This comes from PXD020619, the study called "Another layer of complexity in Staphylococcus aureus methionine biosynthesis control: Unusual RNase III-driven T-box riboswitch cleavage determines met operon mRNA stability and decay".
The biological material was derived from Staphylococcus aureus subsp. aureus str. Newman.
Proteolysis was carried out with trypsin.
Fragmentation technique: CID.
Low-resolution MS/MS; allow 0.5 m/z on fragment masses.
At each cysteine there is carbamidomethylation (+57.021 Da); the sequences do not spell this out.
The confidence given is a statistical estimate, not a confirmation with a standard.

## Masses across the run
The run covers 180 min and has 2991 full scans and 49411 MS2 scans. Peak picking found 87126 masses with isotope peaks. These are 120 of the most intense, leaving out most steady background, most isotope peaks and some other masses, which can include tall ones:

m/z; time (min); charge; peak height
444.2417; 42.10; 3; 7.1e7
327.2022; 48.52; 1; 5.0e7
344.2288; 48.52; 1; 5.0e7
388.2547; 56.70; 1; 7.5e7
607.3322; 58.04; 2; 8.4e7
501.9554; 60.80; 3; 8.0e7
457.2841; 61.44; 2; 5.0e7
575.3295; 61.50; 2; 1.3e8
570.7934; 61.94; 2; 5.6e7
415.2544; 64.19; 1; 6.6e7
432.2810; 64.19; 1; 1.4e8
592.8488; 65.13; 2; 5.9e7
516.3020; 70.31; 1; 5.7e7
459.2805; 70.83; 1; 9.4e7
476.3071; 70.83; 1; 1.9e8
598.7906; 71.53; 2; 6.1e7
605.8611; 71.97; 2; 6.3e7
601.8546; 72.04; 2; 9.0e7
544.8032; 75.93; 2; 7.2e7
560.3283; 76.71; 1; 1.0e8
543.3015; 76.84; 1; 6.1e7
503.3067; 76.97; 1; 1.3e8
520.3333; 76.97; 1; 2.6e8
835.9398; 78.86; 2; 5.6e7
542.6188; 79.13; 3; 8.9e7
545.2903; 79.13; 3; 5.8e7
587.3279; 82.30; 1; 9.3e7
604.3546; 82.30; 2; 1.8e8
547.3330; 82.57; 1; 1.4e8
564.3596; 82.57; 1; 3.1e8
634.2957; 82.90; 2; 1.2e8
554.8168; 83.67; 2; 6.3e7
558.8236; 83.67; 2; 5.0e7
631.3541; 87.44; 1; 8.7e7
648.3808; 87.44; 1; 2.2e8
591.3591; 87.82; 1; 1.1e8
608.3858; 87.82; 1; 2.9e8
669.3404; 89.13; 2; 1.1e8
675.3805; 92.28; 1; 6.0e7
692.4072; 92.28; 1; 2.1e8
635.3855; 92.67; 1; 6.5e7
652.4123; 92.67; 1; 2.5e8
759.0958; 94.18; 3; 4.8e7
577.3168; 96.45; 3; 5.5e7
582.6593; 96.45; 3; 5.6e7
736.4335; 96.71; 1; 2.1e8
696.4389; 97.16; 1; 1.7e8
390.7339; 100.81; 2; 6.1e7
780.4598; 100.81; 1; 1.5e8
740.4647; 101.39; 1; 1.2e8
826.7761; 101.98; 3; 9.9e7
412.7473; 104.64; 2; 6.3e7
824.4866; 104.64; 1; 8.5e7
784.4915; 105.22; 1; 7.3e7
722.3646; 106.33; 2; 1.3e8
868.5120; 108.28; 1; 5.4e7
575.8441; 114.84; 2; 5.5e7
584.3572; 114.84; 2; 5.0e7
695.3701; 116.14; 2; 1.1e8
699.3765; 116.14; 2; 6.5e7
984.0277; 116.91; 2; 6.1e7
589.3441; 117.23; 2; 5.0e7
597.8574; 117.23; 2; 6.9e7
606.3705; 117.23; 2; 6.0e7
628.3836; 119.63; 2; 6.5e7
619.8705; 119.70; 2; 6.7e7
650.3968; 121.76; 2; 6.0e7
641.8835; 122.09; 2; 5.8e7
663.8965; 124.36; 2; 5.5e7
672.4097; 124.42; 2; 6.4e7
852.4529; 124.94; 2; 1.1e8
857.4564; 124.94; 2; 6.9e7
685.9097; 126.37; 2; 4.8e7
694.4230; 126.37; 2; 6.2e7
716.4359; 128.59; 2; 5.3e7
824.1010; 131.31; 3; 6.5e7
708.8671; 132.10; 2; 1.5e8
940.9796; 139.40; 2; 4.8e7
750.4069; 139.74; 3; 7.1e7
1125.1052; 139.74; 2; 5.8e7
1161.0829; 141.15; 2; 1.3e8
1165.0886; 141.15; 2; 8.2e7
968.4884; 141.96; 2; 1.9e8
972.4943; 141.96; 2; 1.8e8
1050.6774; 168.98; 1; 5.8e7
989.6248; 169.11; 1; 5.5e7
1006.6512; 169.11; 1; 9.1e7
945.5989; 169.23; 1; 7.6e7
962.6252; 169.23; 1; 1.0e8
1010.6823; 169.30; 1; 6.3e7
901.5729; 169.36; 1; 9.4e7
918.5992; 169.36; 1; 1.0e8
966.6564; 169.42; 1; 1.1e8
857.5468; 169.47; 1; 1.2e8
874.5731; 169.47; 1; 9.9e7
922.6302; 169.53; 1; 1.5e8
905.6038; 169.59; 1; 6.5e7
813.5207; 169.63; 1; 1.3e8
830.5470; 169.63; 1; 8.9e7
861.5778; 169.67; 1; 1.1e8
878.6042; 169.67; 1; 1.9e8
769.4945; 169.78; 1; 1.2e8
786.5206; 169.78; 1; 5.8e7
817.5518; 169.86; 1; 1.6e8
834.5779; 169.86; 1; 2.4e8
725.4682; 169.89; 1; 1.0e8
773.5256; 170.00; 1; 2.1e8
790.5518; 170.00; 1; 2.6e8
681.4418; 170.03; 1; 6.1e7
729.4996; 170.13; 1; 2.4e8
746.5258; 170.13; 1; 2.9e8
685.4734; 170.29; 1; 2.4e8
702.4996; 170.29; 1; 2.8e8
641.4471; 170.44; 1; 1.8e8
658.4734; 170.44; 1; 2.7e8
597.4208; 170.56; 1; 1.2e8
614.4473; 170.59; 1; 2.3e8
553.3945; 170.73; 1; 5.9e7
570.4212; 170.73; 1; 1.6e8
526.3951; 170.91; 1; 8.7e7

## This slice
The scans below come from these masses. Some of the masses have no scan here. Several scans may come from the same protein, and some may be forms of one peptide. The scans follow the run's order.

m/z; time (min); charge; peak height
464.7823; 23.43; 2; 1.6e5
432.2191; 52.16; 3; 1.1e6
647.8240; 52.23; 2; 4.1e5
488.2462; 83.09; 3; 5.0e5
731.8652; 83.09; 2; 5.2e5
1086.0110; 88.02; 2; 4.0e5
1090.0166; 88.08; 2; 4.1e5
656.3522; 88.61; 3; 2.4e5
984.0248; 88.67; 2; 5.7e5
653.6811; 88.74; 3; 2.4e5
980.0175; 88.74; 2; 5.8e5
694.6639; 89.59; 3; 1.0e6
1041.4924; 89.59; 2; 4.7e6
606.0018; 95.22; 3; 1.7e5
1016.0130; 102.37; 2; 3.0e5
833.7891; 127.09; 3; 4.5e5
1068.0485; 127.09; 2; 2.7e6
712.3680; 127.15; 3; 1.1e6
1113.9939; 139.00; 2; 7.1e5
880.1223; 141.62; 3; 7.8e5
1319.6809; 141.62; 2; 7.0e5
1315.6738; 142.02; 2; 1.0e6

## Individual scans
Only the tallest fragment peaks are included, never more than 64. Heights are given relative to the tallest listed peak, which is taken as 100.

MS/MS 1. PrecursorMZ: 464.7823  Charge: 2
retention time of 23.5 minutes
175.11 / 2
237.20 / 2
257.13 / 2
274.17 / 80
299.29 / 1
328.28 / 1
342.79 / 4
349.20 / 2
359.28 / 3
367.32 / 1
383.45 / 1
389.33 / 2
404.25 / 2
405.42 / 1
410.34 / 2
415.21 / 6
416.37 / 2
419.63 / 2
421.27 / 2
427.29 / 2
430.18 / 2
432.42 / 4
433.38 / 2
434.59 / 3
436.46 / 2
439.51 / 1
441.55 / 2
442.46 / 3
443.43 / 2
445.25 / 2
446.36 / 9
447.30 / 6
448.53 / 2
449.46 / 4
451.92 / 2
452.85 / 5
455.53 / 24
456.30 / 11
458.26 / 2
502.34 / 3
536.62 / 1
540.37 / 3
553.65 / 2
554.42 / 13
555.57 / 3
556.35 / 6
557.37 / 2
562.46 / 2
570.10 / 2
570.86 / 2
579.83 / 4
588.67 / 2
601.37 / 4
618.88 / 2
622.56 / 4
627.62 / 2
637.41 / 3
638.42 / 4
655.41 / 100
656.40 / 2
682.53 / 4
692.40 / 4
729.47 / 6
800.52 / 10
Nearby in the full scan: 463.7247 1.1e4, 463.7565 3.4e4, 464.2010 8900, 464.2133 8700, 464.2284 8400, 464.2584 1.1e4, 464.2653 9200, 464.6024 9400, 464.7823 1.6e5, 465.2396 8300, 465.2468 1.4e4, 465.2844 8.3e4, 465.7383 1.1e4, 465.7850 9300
Ions assigned: 175.11 y1, 274.17 y2, 502.34 y4, 601.37 y5, 729.47 y6, 800.52 y7, 427.29 b4, 540.37 b5, 655.41 b6, 410.34 b4-17, 637.41 b6-18, 638.42 b6-17, 455.53 prec-18^2, 656.40 b6 iso1
Top candidate: KAQVIDVR
Assignment confidence: 99%
From: Uncharacterized protein (NWMN_1438, A0A0H3K8R8)

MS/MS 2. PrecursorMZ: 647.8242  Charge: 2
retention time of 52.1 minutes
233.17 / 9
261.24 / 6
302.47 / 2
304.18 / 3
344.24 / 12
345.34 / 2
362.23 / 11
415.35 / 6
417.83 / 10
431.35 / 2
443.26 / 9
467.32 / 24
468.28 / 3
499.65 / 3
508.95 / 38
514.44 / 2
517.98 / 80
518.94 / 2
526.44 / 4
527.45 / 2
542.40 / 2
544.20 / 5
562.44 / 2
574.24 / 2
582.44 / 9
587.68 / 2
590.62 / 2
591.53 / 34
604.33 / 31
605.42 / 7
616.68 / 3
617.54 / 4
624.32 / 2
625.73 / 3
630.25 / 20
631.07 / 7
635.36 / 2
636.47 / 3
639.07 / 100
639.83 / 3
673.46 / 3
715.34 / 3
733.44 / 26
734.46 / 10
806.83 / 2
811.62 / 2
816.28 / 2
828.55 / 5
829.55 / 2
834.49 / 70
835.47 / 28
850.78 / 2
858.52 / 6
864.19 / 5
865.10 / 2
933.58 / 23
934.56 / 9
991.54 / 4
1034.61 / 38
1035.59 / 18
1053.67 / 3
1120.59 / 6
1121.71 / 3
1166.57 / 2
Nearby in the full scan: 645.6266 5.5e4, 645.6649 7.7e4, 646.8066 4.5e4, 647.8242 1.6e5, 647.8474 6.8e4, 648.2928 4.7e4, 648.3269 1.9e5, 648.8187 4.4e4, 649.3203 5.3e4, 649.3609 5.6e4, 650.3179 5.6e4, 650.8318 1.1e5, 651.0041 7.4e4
Ions assigned: 304.18 y2, 467.32 y3, 604.33 y4, 733.44 y5, 834.49 y6, 417.83 y6^2, 933.58 y7, 1034.61 y8, 517.98 y8^2, 591.53 y9^2, 261.24 b2, 362.23 b3, 562.44 b5, 828.55 b7, 991.54 b8, 1120.59 b9, 715.34 y5-18, 508.95 y8-18^2, 582.44 y9-18^2, 344.24 b3-18, 443.26 b4-18, 673.46 b6-18, 233.17 a2, 639.07 prec-18^2, 468.28 y3 iso1, 605.42 y4 iso1, 734.46 y5 iso1, 829.55 b7 iso1, 835.47 y6 iso1, 934.56 y7 iso1, 1035.59 y8 iso1, 1121.71 b9 iso1
Top candidate: LFTVTEHYER
Assignment confidence: 99%
From: D-alanine aminotransferase (dat, P63511)

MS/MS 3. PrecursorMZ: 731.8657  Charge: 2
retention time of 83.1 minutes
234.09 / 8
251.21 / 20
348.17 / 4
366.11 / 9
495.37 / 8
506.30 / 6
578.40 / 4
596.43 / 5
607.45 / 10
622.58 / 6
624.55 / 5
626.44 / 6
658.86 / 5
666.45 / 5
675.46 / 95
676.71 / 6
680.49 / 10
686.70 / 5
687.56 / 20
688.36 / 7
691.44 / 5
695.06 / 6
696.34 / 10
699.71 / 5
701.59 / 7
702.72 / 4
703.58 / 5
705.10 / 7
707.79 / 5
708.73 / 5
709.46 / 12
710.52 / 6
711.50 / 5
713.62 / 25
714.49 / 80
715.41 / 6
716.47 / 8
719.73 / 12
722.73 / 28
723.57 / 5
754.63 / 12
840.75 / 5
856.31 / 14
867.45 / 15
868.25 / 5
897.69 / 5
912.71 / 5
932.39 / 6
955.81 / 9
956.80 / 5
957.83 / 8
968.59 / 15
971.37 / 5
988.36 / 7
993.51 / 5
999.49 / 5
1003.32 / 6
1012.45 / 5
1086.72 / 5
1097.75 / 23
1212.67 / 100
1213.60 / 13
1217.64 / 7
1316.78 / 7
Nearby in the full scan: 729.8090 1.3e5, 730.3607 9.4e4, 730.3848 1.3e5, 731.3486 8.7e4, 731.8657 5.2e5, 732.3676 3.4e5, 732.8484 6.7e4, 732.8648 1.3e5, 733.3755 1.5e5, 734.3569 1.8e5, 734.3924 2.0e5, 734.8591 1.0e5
Ions assigned: 506.30 y4, 607.45 y5, 754.63 y6, 867.45 y7, 968.59 y8, 1097.75 y9, 1212.67 y10, 675.46 y11^2, 251.21 b2, 366.11 b3, 495.37 b4, 596.43 b5, 709.46 b6, 856.31 b7, 1086.72 b9, 1217.64 b10, 1316.78 b11, 348.17 b3-18, 578.40 b5-18, 691.44 b6-18, 722.73 prec-18^2, 710.52 b6 iso1, 1213.60 y10 iso1
Top candidate: LHDETLFTEMVK
Assignment confidence: 99%
From: Phage cI-like repressor (NWMN_1921, A0A0H3KDZ7)

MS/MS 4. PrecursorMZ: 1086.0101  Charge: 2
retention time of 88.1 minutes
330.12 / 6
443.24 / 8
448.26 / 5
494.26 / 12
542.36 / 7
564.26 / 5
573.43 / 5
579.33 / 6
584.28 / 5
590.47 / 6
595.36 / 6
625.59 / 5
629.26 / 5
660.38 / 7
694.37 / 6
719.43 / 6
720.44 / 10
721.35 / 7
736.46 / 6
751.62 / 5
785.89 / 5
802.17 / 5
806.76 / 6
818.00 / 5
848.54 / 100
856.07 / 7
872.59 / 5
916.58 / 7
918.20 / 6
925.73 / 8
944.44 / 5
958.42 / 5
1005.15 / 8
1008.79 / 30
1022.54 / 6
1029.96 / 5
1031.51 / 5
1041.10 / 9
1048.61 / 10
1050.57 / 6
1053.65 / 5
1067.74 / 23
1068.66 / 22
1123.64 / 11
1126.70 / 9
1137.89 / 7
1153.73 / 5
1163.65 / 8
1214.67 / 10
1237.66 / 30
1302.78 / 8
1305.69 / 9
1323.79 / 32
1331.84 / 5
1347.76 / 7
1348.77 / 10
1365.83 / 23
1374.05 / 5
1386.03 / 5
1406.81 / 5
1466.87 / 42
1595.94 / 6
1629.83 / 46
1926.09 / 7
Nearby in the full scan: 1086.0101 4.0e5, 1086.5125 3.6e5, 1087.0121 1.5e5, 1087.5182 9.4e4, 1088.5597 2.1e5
Ions assigned: 494.26 y4, 751.62 y6, 848.54 y7, 1008.79 y8, 1123.64 y9, 1237.66 y10, 1365.83 y11, 1466.87 y12, 1629.83 y13, 330.12 b3, 443.24 b4, 542.36 b5, 1048.61 b9, 1163.65 b10, 1323.79 b11, 1926.09 b16, 1347.76 y11-18, 1348.77 y11-17, 916.58 b8-18, 1031.51 b9-17, 1305.69 b11-18
Top candidate: SEIIVYTQNDCPPCTFVK
Assignment confidence: 99%
From: Redoxin faimily protein NrdH (nrdH, A0A0H3KC34)

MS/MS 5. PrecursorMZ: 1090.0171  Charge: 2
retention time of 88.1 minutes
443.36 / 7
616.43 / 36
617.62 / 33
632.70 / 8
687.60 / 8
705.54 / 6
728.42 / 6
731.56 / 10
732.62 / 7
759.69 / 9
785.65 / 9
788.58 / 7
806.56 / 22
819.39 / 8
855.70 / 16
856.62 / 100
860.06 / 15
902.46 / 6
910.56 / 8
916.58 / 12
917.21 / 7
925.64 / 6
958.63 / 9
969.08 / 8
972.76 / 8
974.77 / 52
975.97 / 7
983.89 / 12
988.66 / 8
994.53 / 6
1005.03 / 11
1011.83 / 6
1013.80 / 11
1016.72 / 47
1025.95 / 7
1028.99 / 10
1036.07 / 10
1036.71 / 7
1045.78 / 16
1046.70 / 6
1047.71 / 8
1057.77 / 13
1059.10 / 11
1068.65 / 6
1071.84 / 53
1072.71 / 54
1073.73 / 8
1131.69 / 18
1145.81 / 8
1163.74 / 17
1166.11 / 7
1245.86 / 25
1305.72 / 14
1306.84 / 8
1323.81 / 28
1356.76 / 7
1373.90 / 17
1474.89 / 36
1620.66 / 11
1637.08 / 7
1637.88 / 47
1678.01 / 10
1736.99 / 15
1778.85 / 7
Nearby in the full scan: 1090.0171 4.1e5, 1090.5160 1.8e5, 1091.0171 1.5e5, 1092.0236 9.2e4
Compared with scan 4, this peptide measures about 8.01 Da heavier. Recurring here: that scan's b4, b10 and b11. Moved by the same mass: scan 4's y6 to 759.69, y7 to 856.62, y8 to 1016.72, y9 to 1131.69, y10 to 1245.86.
Ions assigned: 759.69 y6, 856.62 y7, 1016.72 y8, 1131.69 y9, 1245.86 y10, 1373.90 y11, 1474.89 y12, 1637.88 y13, 1736.99 y14, 925.64 y15^2, 443.36 b4, 705.54 b6, 806.56 b7, 1163.74 b10, 1323.81 b11, 1678.01 b14, 1778.85 b15, 1356.76 y11-17, 860.06 y14-18^2, 687.60 b6-18, 788.58 b7-18, 1145.81 b10-18, 1305.72 b11-18, 916.58 b8-18 or y15-18^2
Top candidate: SEIIVYTQNDCPPCTFVK[Label:13C(6)15N(2)]
Assignment confidence: 99%
From: Redoxin faimily protein NrdH (nrdH, A0A0H3KC34)

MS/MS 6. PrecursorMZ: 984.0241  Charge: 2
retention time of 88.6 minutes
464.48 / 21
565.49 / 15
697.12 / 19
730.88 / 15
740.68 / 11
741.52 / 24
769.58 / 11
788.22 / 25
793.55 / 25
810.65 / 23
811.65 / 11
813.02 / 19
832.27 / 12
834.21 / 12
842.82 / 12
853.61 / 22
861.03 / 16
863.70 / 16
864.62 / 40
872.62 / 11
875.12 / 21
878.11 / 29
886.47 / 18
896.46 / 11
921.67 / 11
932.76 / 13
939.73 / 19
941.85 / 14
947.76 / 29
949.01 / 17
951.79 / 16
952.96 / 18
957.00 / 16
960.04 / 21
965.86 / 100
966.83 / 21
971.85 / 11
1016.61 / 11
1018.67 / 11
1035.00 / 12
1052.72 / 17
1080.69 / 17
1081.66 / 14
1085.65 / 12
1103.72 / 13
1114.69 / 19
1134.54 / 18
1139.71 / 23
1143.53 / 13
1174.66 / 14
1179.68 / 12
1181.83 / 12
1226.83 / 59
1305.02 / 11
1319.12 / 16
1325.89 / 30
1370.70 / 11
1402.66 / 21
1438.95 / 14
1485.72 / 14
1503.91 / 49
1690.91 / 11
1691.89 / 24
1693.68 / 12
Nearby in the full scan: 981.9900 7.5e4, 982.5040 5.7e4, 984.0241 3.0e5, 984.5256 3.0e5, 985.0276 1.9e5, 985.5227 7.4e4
Ions assigned: 464.48 y4, 565.49 y5, 793.55 y7, 864.62 y8, 951.79 y9, 1052.72 y10, 1139.71 y11, 1226.83 y12, 1325.89 y13, 1438.95 y14, 769.58 y15^2, 834.21 y16^2, 741.52 b7, 1016.61 b10, 1103.72 b11, 1174.66 b12, 1402.66 b14, 1503.91 b15, 1085.65 b11-18
Top candidate: NADEVIVSSTSAEVTPVIK[Label:13C(6)15N(2)]
Assignment confidence: 99%
From: D-alanine aminotransferase (dat, P63511)

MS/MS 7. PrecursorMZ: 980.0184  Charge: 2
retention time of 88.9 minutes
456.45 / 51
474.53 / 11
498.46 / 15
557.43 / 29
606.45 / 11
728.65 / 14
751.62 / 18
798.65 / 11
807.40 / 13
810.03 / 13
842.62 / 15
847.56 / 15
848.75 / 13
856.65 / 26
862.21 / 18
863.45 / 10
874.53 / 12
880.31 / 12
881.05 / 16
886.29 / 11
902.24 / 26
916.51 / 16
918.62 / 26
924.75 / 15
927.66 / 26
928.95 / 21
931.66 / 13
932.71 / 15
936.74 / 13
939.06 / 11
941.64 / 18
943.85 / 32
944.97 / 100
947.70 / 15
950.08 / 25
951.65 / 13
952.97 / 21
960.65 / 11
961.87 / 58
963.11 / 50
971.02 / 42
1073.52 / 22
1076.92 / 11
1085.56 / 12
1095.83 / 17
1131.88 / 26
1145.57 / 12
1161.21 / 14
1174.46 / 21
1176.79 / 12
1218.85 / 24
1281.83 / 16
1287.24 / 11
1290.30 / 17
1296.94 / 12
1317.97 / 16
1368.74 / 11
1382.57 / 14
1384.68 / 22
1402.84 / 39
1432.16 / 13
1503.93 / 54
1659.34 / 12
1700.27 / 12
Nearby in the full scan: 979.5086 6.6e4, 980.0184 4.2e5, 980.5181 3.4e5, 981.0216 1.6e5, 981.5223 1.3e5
Relative to scan 6, this peptide measures about 8.01 Da lighter. The peaks in common include scan 6's b14 and b15. Moved by the same mass: that scan's y4 to 456.45, y5 to 557.43, y8 to 856.65, y9 to 943.85, y11 to 1131.88.
Ions assigned: 456.45 y4, 557.43 y5, 856.65 y8, 943.85 y9, 1131.88 y11, 1218.85 y12, 1317.97 y13, 1402.84 b14, 1503.93 b15, 1085.56 b11-18, 1384.68 b14-18, 971.02 prec-18^2
Top candidate: NADEVIVSSTSAEVTPVIK
Assignment confidence: 99%
From: D-alanine aminotransferase (dat, P63511)

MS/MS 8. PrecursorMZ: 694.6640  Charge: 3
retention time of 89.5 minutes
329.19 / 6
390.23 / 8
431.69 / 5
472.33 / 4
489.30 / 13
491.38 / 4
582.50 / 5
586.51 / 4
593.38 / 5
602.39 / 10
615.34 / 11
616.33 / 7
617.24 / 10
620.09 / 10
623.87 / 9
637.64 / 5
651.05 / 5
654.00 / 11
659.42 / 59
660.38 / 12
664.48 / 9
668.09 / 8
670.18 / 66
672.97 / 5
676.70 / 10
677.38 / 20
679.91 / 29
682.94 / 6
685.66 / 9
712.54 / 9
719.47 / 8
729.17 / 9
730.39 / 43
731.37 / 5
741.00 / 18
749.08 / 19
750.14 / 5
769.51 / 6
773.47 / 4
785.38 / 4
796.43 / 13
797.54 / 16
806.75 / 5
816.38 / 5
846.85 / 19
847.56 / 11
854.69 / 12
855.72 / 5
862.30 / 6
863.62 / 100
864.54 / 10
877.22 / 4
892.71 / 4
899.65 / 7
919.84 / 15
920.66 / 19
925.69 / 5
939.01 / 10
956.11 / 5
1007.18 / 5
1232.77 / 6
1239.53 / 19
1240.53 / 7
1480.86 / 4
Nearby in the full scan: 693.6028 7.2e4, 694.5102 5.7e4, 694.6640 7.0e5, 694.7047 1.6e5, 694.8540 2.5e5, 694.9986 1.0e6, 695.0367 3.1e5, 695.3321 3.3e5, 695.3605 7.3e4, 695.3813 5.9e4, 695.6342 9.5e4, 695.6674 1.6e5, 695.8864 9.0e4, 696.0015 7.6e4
Ions assigned: 390.23 y3, 489.30 y4, 602.39 y5, 659.42 y6, 730.39 y7, 796.43 y15^2, 491.38 b4, 1239.53 b11, 620.09 b11^2, 676.70 b12^2, 712.54 b13^2, 741.00 b14^2, 797.54 b15^2, 846.85 b16^2, 472.33 y4-17, 668.09 b12-18^2, 660.38 y6 iso1, 1240.53 b11 iso1
Top candidate: YVNNPNGSYDDIAGIVNEK
Assignment confidence: 90%
From: Phosphoribosylformylglycinamidine synthase subunit PurQ (purQ, P65904)

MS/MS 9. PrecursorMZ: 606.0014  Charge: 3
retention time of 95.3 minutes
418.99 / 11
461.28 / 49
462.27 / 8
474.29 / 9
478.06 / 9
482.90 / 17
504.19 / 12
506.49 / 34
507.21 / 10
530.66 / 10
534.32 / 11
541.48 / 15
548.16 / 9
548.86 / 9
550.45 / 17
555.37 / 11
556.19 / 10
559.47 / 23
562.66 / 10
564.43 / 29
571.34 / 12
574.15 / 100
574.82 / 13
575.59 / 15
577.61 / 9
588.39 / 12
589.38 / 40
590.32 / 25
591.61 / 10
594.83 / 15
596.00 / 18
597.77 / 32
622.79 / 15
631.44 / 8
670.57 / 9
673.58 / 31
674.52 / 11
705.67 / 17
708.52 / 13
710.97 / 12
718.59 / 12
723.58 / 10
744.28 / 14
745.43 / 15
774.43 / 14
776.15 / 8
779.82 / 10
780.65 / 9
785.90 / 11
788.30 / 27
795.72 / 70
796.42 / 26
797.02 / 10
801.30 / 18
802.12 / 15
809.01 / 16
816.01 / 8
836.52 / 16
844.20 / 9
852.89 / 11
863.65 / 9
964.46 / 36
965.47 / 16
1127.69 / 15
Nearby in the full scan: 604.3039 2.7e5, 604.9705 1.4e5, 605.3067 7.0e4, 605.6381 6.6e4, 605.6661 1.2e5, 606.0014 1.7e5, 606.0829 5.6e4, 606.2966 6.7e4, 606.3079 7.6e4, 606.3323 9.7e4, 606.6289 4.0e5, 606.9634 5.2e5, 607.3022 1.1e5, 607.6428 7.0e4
Ions assigned: 461.28 y4, 574.15 y11^2, 534.32 b5, 506.49 b10^2, 564.43 b11^2, 795.72 b15^2, 462.27 y4 iso1
Top candidate: FEGVTK[Label:13C(6)15N(2)]IGDGDVEK[Label:13C(6)15N(2)]VAK[Label:13C(6)15N(2)]
Assignment confidence: 85%
From: Ferrichrome ABC transporter substrate-binding protein (CV021_17735, A0A6B5DET3)

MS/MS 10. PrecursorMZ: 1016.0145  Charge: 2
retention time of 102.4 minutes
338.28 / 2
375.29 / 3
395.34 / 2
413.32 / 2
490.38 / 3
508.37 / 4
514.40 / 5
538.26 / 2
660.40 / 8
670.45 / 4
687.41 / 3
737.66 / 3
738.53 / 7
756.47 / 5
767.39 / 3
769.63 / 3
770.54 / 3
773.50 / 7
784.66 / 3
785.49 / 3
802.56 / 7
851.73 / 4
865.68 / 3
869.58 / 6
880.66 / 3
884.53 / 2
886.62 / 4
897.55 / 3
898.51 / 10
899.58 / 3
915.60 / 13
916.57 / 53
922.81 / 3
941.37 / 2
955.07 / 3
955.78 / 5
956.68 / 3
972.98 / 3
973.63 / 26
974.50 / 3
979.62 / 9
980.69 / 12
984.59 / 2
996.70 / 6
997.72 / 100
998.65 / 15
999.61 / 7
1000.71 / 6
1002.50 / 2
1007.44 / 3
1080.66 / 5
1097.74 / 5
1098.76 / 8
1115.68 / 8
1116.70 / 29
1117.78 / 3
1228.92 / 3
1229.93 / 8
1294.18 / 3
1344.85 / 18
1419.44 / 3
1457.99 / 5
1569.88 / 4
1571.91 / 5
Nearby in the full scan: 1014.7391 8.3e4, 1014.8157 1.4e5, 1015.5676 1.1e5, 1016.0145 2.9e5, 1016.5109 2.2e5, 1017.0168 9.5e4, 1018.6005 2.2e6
Ions assigned: 916.57 y8, 1116.70 y10, 1229.93 y11, 1344.85 y12, 1457.99 y13, 1571.91 y14, 915.60 b8, 1115.68 b10, 1569.88 b15, 670.45 b6-17, 785.49 b7-17, 897.55 b8-18, 898.51 b8-17, 996.70 b9-18, 997.72 b9-17, 1097.74 b10-18, 998.65 b9-17 iso1, 1117.78 y10 iso1
Top candidate: MNTLNLDIVTPNGSVYNR[Label:13C(6)15N(4)]
Assignment confidence: 90%
From: ATP synthase epsilon chain (atpC, A6QIU6)

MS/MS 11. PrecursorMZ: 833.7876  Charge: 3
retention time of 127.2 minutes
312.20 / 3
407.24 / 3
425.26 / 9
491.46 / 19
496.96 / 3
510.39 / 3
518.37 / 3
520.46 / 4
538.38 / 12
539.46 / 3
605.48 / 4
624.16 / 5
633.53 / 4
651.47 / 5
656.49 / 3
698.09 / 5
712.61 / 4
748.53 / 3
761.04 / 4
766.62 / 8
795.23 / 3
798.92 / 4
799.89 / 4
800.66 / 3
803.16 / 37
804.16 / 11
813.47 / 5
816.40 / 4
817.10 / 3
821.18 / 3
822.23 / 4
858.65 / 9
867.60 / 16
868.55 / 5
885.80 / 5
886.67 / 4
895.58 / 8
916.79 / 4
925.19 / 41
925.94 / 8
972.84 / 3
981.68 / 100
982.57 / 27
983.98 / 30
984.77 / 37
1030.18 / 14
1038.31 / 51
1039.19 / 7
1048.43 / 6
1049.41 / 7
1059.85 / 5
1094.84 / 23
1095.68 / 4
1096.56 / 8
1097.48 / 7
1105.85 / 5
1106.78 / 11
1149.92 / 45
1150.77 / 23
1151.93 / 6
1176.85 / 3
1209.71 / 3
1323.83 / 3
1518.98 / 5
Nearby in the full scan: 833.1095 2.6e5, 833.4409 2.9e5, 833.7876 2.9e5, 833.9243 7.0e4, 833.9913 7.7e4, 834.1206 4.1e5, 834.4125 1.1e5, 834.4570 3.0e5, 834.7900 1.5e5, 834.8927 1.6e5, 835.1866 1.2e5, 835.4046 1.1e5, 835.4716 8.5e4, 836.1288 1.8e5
Ions assigned: 518.37 y4, 813.47 y7, 491.46 y9^2, 1096.56 y10, 1209.71 y11, 605.48 y11^2, 1323.83 y12, 698.09 y13^2, 803.16 y15^2, 925.19 y17^2, 1038.31 y19^2, 1094.84 y20^2, 312.20 b3, 425.26 b4, 538.38 b5, 651.47 b6, 766.62 b7, 895.58 b8, 1176.85 b11, 1518.98 b14, 1106.78 b21^2, 858.65 y16-18^2, 520.46 b5-18, 633.53 b6-18, 748.53 b7-18, 510.39 a5, 867.60 y16^2 or a8, 981.68 y18^2 or y9, 539.46 b5 iso1, 1097.48 y10 iso1
Top candidate: TPILILDEPLANLDPATGHETLR
Assignment confidence: 99%
From: Putative ABC transporter ATP-binding protein SAV2684 (SAV2684, Q99QV7)

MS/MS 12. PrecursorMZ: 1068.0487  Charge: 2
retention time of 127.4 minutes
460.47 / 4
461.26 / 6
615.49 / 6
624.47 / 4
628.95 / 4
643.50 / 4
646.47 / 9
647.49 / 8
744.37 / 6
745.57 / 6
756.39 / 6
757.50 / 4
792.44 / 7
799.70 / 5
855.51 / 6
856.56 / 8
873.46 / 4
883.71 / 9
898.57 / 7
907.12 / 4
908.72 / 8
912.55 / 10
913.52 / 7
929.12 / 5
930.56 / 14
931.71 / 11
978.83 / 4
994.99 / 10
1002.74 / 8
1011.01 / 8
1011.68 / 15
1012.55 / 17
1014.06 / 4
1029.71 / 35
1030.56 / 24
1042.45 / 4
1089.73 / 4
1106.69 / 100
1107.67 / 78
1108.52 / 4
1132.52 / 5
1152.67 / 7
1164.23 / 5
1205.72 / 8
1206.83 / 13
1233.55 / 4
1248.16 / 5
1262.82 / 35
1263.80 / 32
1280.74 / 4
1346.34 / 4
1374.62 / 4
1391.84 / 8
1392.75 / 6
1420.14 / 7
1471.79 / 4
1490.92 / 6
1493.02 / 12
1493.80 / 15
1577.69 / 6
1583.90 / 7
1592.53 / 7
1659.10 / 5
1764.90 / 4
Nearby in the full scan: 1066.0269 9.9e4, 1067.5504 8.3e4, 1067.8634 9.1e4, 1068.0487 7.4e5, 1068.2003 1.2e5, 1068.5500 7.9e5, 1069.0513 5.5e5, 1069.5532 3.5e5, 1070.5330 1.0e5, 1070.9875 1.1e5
Ions assigned: 460.47 y4, 646.47 y6, 745.57 y7, 908.72 y8, 1106.69 y10, 1205.72 y11, 1262.82 y12, 1391.84 y13, 1493.02 y14, 643.50 b6, 744.37 b7, 873.46 b8, 930.56 b9, 1029.71 b10, 1089.73 y10-17, 855.51 b8-18, 912.55 b9-18, 1011.68 b10-18, 1012.55 b10-17, 1471.79 b14-18, 615.49 a6, 1030.56 b10 iso1, 1107.67 y10 iso1, 1263.80 y12 iso1, 1392.75 y13 iso1
Top candidate: EITEAVTEGVPTYVSVFAGR[Label:13C(6)15N(4)]
Assignment confidence: 90%
From: Transaldolase (NWMN_1672, A0A0H3K955)

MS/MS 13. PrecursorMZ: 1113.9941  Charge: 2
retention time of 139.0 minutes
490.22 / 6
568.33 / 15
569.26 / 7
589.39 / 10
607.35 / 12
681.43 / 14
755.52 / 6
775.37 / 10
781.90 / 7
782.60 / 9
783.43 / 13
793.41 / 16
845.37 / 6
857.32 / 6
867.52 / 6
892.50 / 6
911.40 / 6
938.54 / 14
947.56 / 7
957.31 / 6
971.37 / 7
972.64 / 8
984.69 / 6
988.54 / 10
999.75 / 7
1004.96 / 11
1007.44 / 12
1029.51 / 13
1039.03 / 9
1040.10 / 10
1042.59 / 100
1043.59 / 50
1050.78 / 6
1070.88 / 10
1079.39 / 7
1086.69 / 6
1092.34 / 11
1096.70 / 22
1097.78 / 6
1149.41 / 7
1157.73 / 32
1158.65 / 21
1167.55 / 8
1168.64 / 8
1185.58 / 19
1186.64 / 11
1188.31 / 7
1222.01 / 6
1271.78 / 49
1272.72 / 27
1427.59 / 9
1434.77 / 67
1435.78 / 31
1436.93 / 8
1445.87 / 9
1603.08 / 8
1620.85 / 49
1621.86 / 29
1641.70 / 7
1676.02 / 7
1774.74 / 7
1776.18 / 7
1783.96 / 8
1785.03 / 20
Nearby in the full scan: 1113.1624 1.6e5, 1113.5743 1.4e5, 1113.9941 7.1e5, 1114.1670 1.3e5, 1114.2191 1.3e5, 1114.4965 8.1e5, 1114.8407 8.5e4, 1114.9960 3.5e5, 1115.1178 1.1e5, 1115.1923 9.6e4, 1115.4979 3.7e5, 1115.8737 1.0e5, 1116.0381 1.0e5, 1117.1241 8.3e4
Ions assigned: 568.33 y4, 681.43 y5, 782.60 y6, 1042.59 y8, 1157.73 y9, 1271.78 y10, 1434.77 y11, 1620.85 y12, 1783.96 y13, 892.50 y13^2, 607.35 b6, 793.41 b7, 1185.58 b10, 1774.74 b15, 589.39 b6-18, 775.37 b7-18, 938.54 b8-18, 1167.55 b10-18, 1168.64 b10-17, 1427.59 b12-18, 1641.70 b14-18, 569.26 y4 iso1, 1043.59 y8 iso1, 1158.65 y9 iso1, 1186.64 b10 iso1, 1272.72 y10 iso1, 1435.78 y11 iso1, 1621.86 y12 iso1
Top candidate: VDAGTYWYNDPYTLDFMR
Assignment confidence: 99%
From: Ferrichrome ABC transporter substrate-binding protein (CV021_17735, A0A6B5DET3)

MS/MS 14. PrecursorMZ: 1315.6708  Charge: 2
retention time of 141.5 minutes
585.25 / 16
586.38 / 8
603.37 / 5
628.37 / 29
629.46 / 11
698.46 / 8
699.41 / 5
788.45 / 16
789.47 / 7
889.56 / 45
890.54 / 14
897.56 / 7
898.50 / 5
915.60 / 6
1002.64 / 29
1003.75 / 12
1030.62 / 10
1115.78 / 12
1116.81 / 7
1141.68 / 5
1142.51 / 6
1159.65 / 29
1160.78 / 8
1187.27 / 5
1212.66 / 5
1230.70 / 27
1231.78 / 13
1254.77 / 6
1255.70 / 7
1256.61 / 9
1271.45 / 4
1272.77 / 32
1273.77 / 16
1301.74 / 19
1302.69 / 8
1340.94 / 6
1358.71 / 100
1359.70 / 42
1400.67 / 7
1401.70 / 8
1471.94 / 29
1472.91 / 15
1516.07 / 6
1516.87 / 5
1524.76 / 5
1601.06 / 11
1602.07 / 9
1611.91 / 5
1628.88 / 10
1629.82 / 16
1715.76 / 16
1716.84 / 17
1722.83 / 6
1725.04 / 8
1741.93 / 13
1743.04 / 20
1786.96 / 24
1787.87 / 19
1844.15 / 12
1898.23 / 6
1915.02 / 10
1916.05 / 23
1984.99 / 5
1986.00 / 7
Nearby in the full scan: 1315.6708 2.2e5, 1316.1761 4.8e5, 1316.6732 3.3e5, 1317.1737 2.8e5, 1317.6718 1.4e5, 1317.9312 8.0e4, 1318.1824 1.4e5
Ions assigned: 628.37 y6, 788.45 y7, 889.56 y8, 1002.64 y9, 1115.78 y10, 1230.70 y11, 1301.74 y12, 1358.71 y13, 1471.94 y14, 1601.06 y15, 1715.76 y16, 1786.96 y17, 1915.02 y18, 603.37 b5, 915.60 b8, 1030.62 b9, 1159.65 b10, 1272.77 b11, 1400.67 b13, 1628.88 b15, 1741.93 b16, 1212.66 y11-18, 1340.94 y13-18, 585.25 b5-18, 698.46 b6-18, 897.56 b8-18, 1141.68 b10-18, 1142.51 b10-17, 1254.77 b11-18, 1255.70 b11-17, 1611.91 b15-17, 1725.04 b16-17, 1984.99 b18-18, 629.46 y6 iso1, 789.47 y7 iso1, 890.54 y8 iso1, 1003.75 y9 iso1, 1116.81 y10 iso1, 1160.78 b10 iso1, 1231.78 y11 iso1, 1273.77 b11 iso1, 1302.69 y12 iso1, 1359.70 y13 iso1, 1401.70 b13 iso1, 1472.91 y14 iso1, 1602.07 y15 iso1, 1716.84 y16 iso1, 1787.87 y17 iso1
Top candidate: ELFNVIQADEIGADIITCPADVVK
Assignment confidence: 99%
From: Transaldolase (NWMN_1672, A0A0H3K955)

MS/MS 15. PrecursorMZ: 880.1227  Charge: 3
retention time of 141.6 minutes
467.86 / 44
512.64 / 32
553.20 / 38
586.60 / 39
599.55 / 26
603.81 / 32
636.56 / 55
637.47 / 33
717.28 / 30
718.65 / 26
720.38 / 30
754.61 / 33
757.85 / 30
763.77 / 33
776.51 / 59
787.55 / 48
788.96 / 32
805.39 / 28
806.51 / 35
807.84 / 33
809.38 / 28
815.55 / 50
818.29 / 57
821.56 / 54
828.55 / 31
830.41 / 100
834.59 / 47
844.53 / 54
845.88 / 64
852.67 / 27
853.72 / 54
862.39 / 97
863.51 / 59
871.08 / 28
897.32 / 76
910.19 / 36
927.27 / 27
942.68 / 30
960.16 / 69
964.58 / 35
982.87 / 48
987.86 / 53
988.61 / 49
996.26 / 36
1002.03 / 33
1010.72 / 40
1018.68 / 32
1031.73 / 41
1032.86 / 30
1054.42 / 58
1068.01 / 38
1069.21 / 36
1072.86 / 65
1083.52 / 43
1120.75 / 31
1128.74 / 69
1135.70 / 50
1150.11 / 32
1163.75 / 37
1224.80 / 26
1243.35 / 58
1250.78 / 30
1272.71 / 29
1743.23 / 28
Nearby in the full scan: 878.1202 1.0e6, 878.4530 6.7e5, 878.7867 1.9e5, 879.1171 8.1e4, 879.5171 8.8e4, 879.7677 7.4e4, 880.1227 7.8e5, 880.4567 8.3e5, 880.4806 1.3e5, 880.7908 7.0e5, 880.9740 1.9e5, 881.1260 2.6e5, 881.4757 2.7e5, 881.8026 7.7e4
Relative to scan 14, the neutral mass is about 8.02 Da heavier. Recurring here: that scan's b11. Shifted by that mass: that scan's y6 to 636.56, y8 to 897.32, y9 to 1010.72.
Ions assigned: 636.56 y6, 897.32 y8, 1010.72 y9, 805.39 y15^2, 862.39 y16^2, 1018.68 y19^2, 1068.01 y20^2, 844.53 b7, 1272.71 b11, 871.08 b16^2, 1002.03 b18^2
Top candidate: ELFNVIQADEIGADIITCPADVVK[Label:13C(6)15N(2)]
Assignment confidence: 90%
From: Transaldolase (NWMN_1672, A0A0H3K955)

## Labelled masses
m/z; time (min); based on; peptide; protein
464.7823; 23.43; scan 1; KAQVIDVR; Uncharacterized protein (A0A0H3K8R8)
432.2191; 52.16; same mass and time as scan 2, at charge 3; LFTVTEHYER; dat
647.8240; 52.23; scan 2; LFTVTEHYER; dat
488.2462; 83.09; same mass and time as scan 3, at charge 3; LHDETLFTEMVK; Phage cI-like repressor (A0A0H3KDZ7)
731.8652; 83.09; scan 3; LHDETLFTEMVK; Phage cI-like repressor (A0A0H3KDZ7)
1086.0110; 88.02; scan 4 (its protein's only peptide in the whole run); SEIIVYTQNDCPPCTFVK; nrdH (rests on one peptide)
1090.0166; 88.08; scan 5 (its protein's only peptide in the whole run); SEIIVYTQNDCPPCTFVK[Label:13C(6)15N(2)]; nrdH (rests on one peptide)
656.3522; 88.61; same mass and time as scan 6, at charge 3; NADEVIVSSTSAEVTPVIK[Label:13C(6)15N(2)]; dat
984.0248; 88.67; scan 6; NADEVIVSSTSAEVTPVIK[Label:13C(6)15N(2)]; dat
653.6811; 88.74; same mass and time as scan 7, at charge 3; NADEVIVSSTSAEVTPVIK; dat
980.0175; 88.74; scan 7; NADEVIVSSTSAEVTPVIK; dat
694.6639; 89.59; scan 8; YVNNPNGSYDDIAGIVNEK; purQ
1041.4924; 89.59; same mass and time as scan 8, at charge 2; YVNNPNGSYDDIAGIVNEK; purQ
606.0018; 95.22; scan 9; FEGVTK[Label:13C(6)15N(2)]IGDGDVEK[Label:13C(6)15N(2)]VAK[Label:13C(6)15N(2)]; Ferrichrome ABC transporter substrate-binding protein (A0A6B5DET3)
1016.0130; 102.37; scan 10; MNTLNLDIVTPNGSVYNR[Label:13C(6)15N(4)]; atpC
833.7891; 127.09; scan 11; TPILILDEPLANLDPATGHETLR; SAV2684
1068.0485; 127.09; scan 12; EITEAVTEGVPTYVSVFAGR[Label:13C(6)15N(4)]; Transaldolase (A0A0H3K955)
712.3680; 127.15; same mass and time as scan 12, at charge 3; EITEAVTEGVPTYVSVFAGR[Label:13C(6)15N(4)]; Transaldolase (A0A0H3K955)
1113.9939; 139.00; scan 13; VDAGTYWYNDPYTLDFMR; Ferrichrome ABC transporter substrate-binding protein (A0A6B5DET3)
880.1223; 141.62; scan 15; ELFNVIQADEIGADIITCPADVVK[Label:13C(6)15N(2)]; Transaldolase (A0A0H3K955)
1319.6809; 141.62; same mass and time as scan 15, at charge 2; ELFNVIQADEIGADIITCPADVVK[Label:13C(6)15N(2)]; Transaldolase (A0A0H3K955)
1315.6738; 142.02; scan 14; ELFNVIQADEIGADIITCPADVVK; Transaldolase (A0A0H3K955)

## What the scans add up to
- Scans 2, 6 and 7: 2 peptides of D-alanine aminotransferase (dat, P63511). These scans cover residues 42-51 and 233-251 of its 282 residues.
- Scans 9 and 13: 2 peptides of Ferrichrome ABC transporter substrate-binding protein (CV021_17735, A0A6B5DET3). These scans cover residues 85-101 and 273-290 of its 302 residues.
- Scans 12, 14 and 15: 2 peptides of Transaldolase (NWMN_1672, A0A0H3K955). These scans cover residues 128-147 and 181-204 of its 237 residues.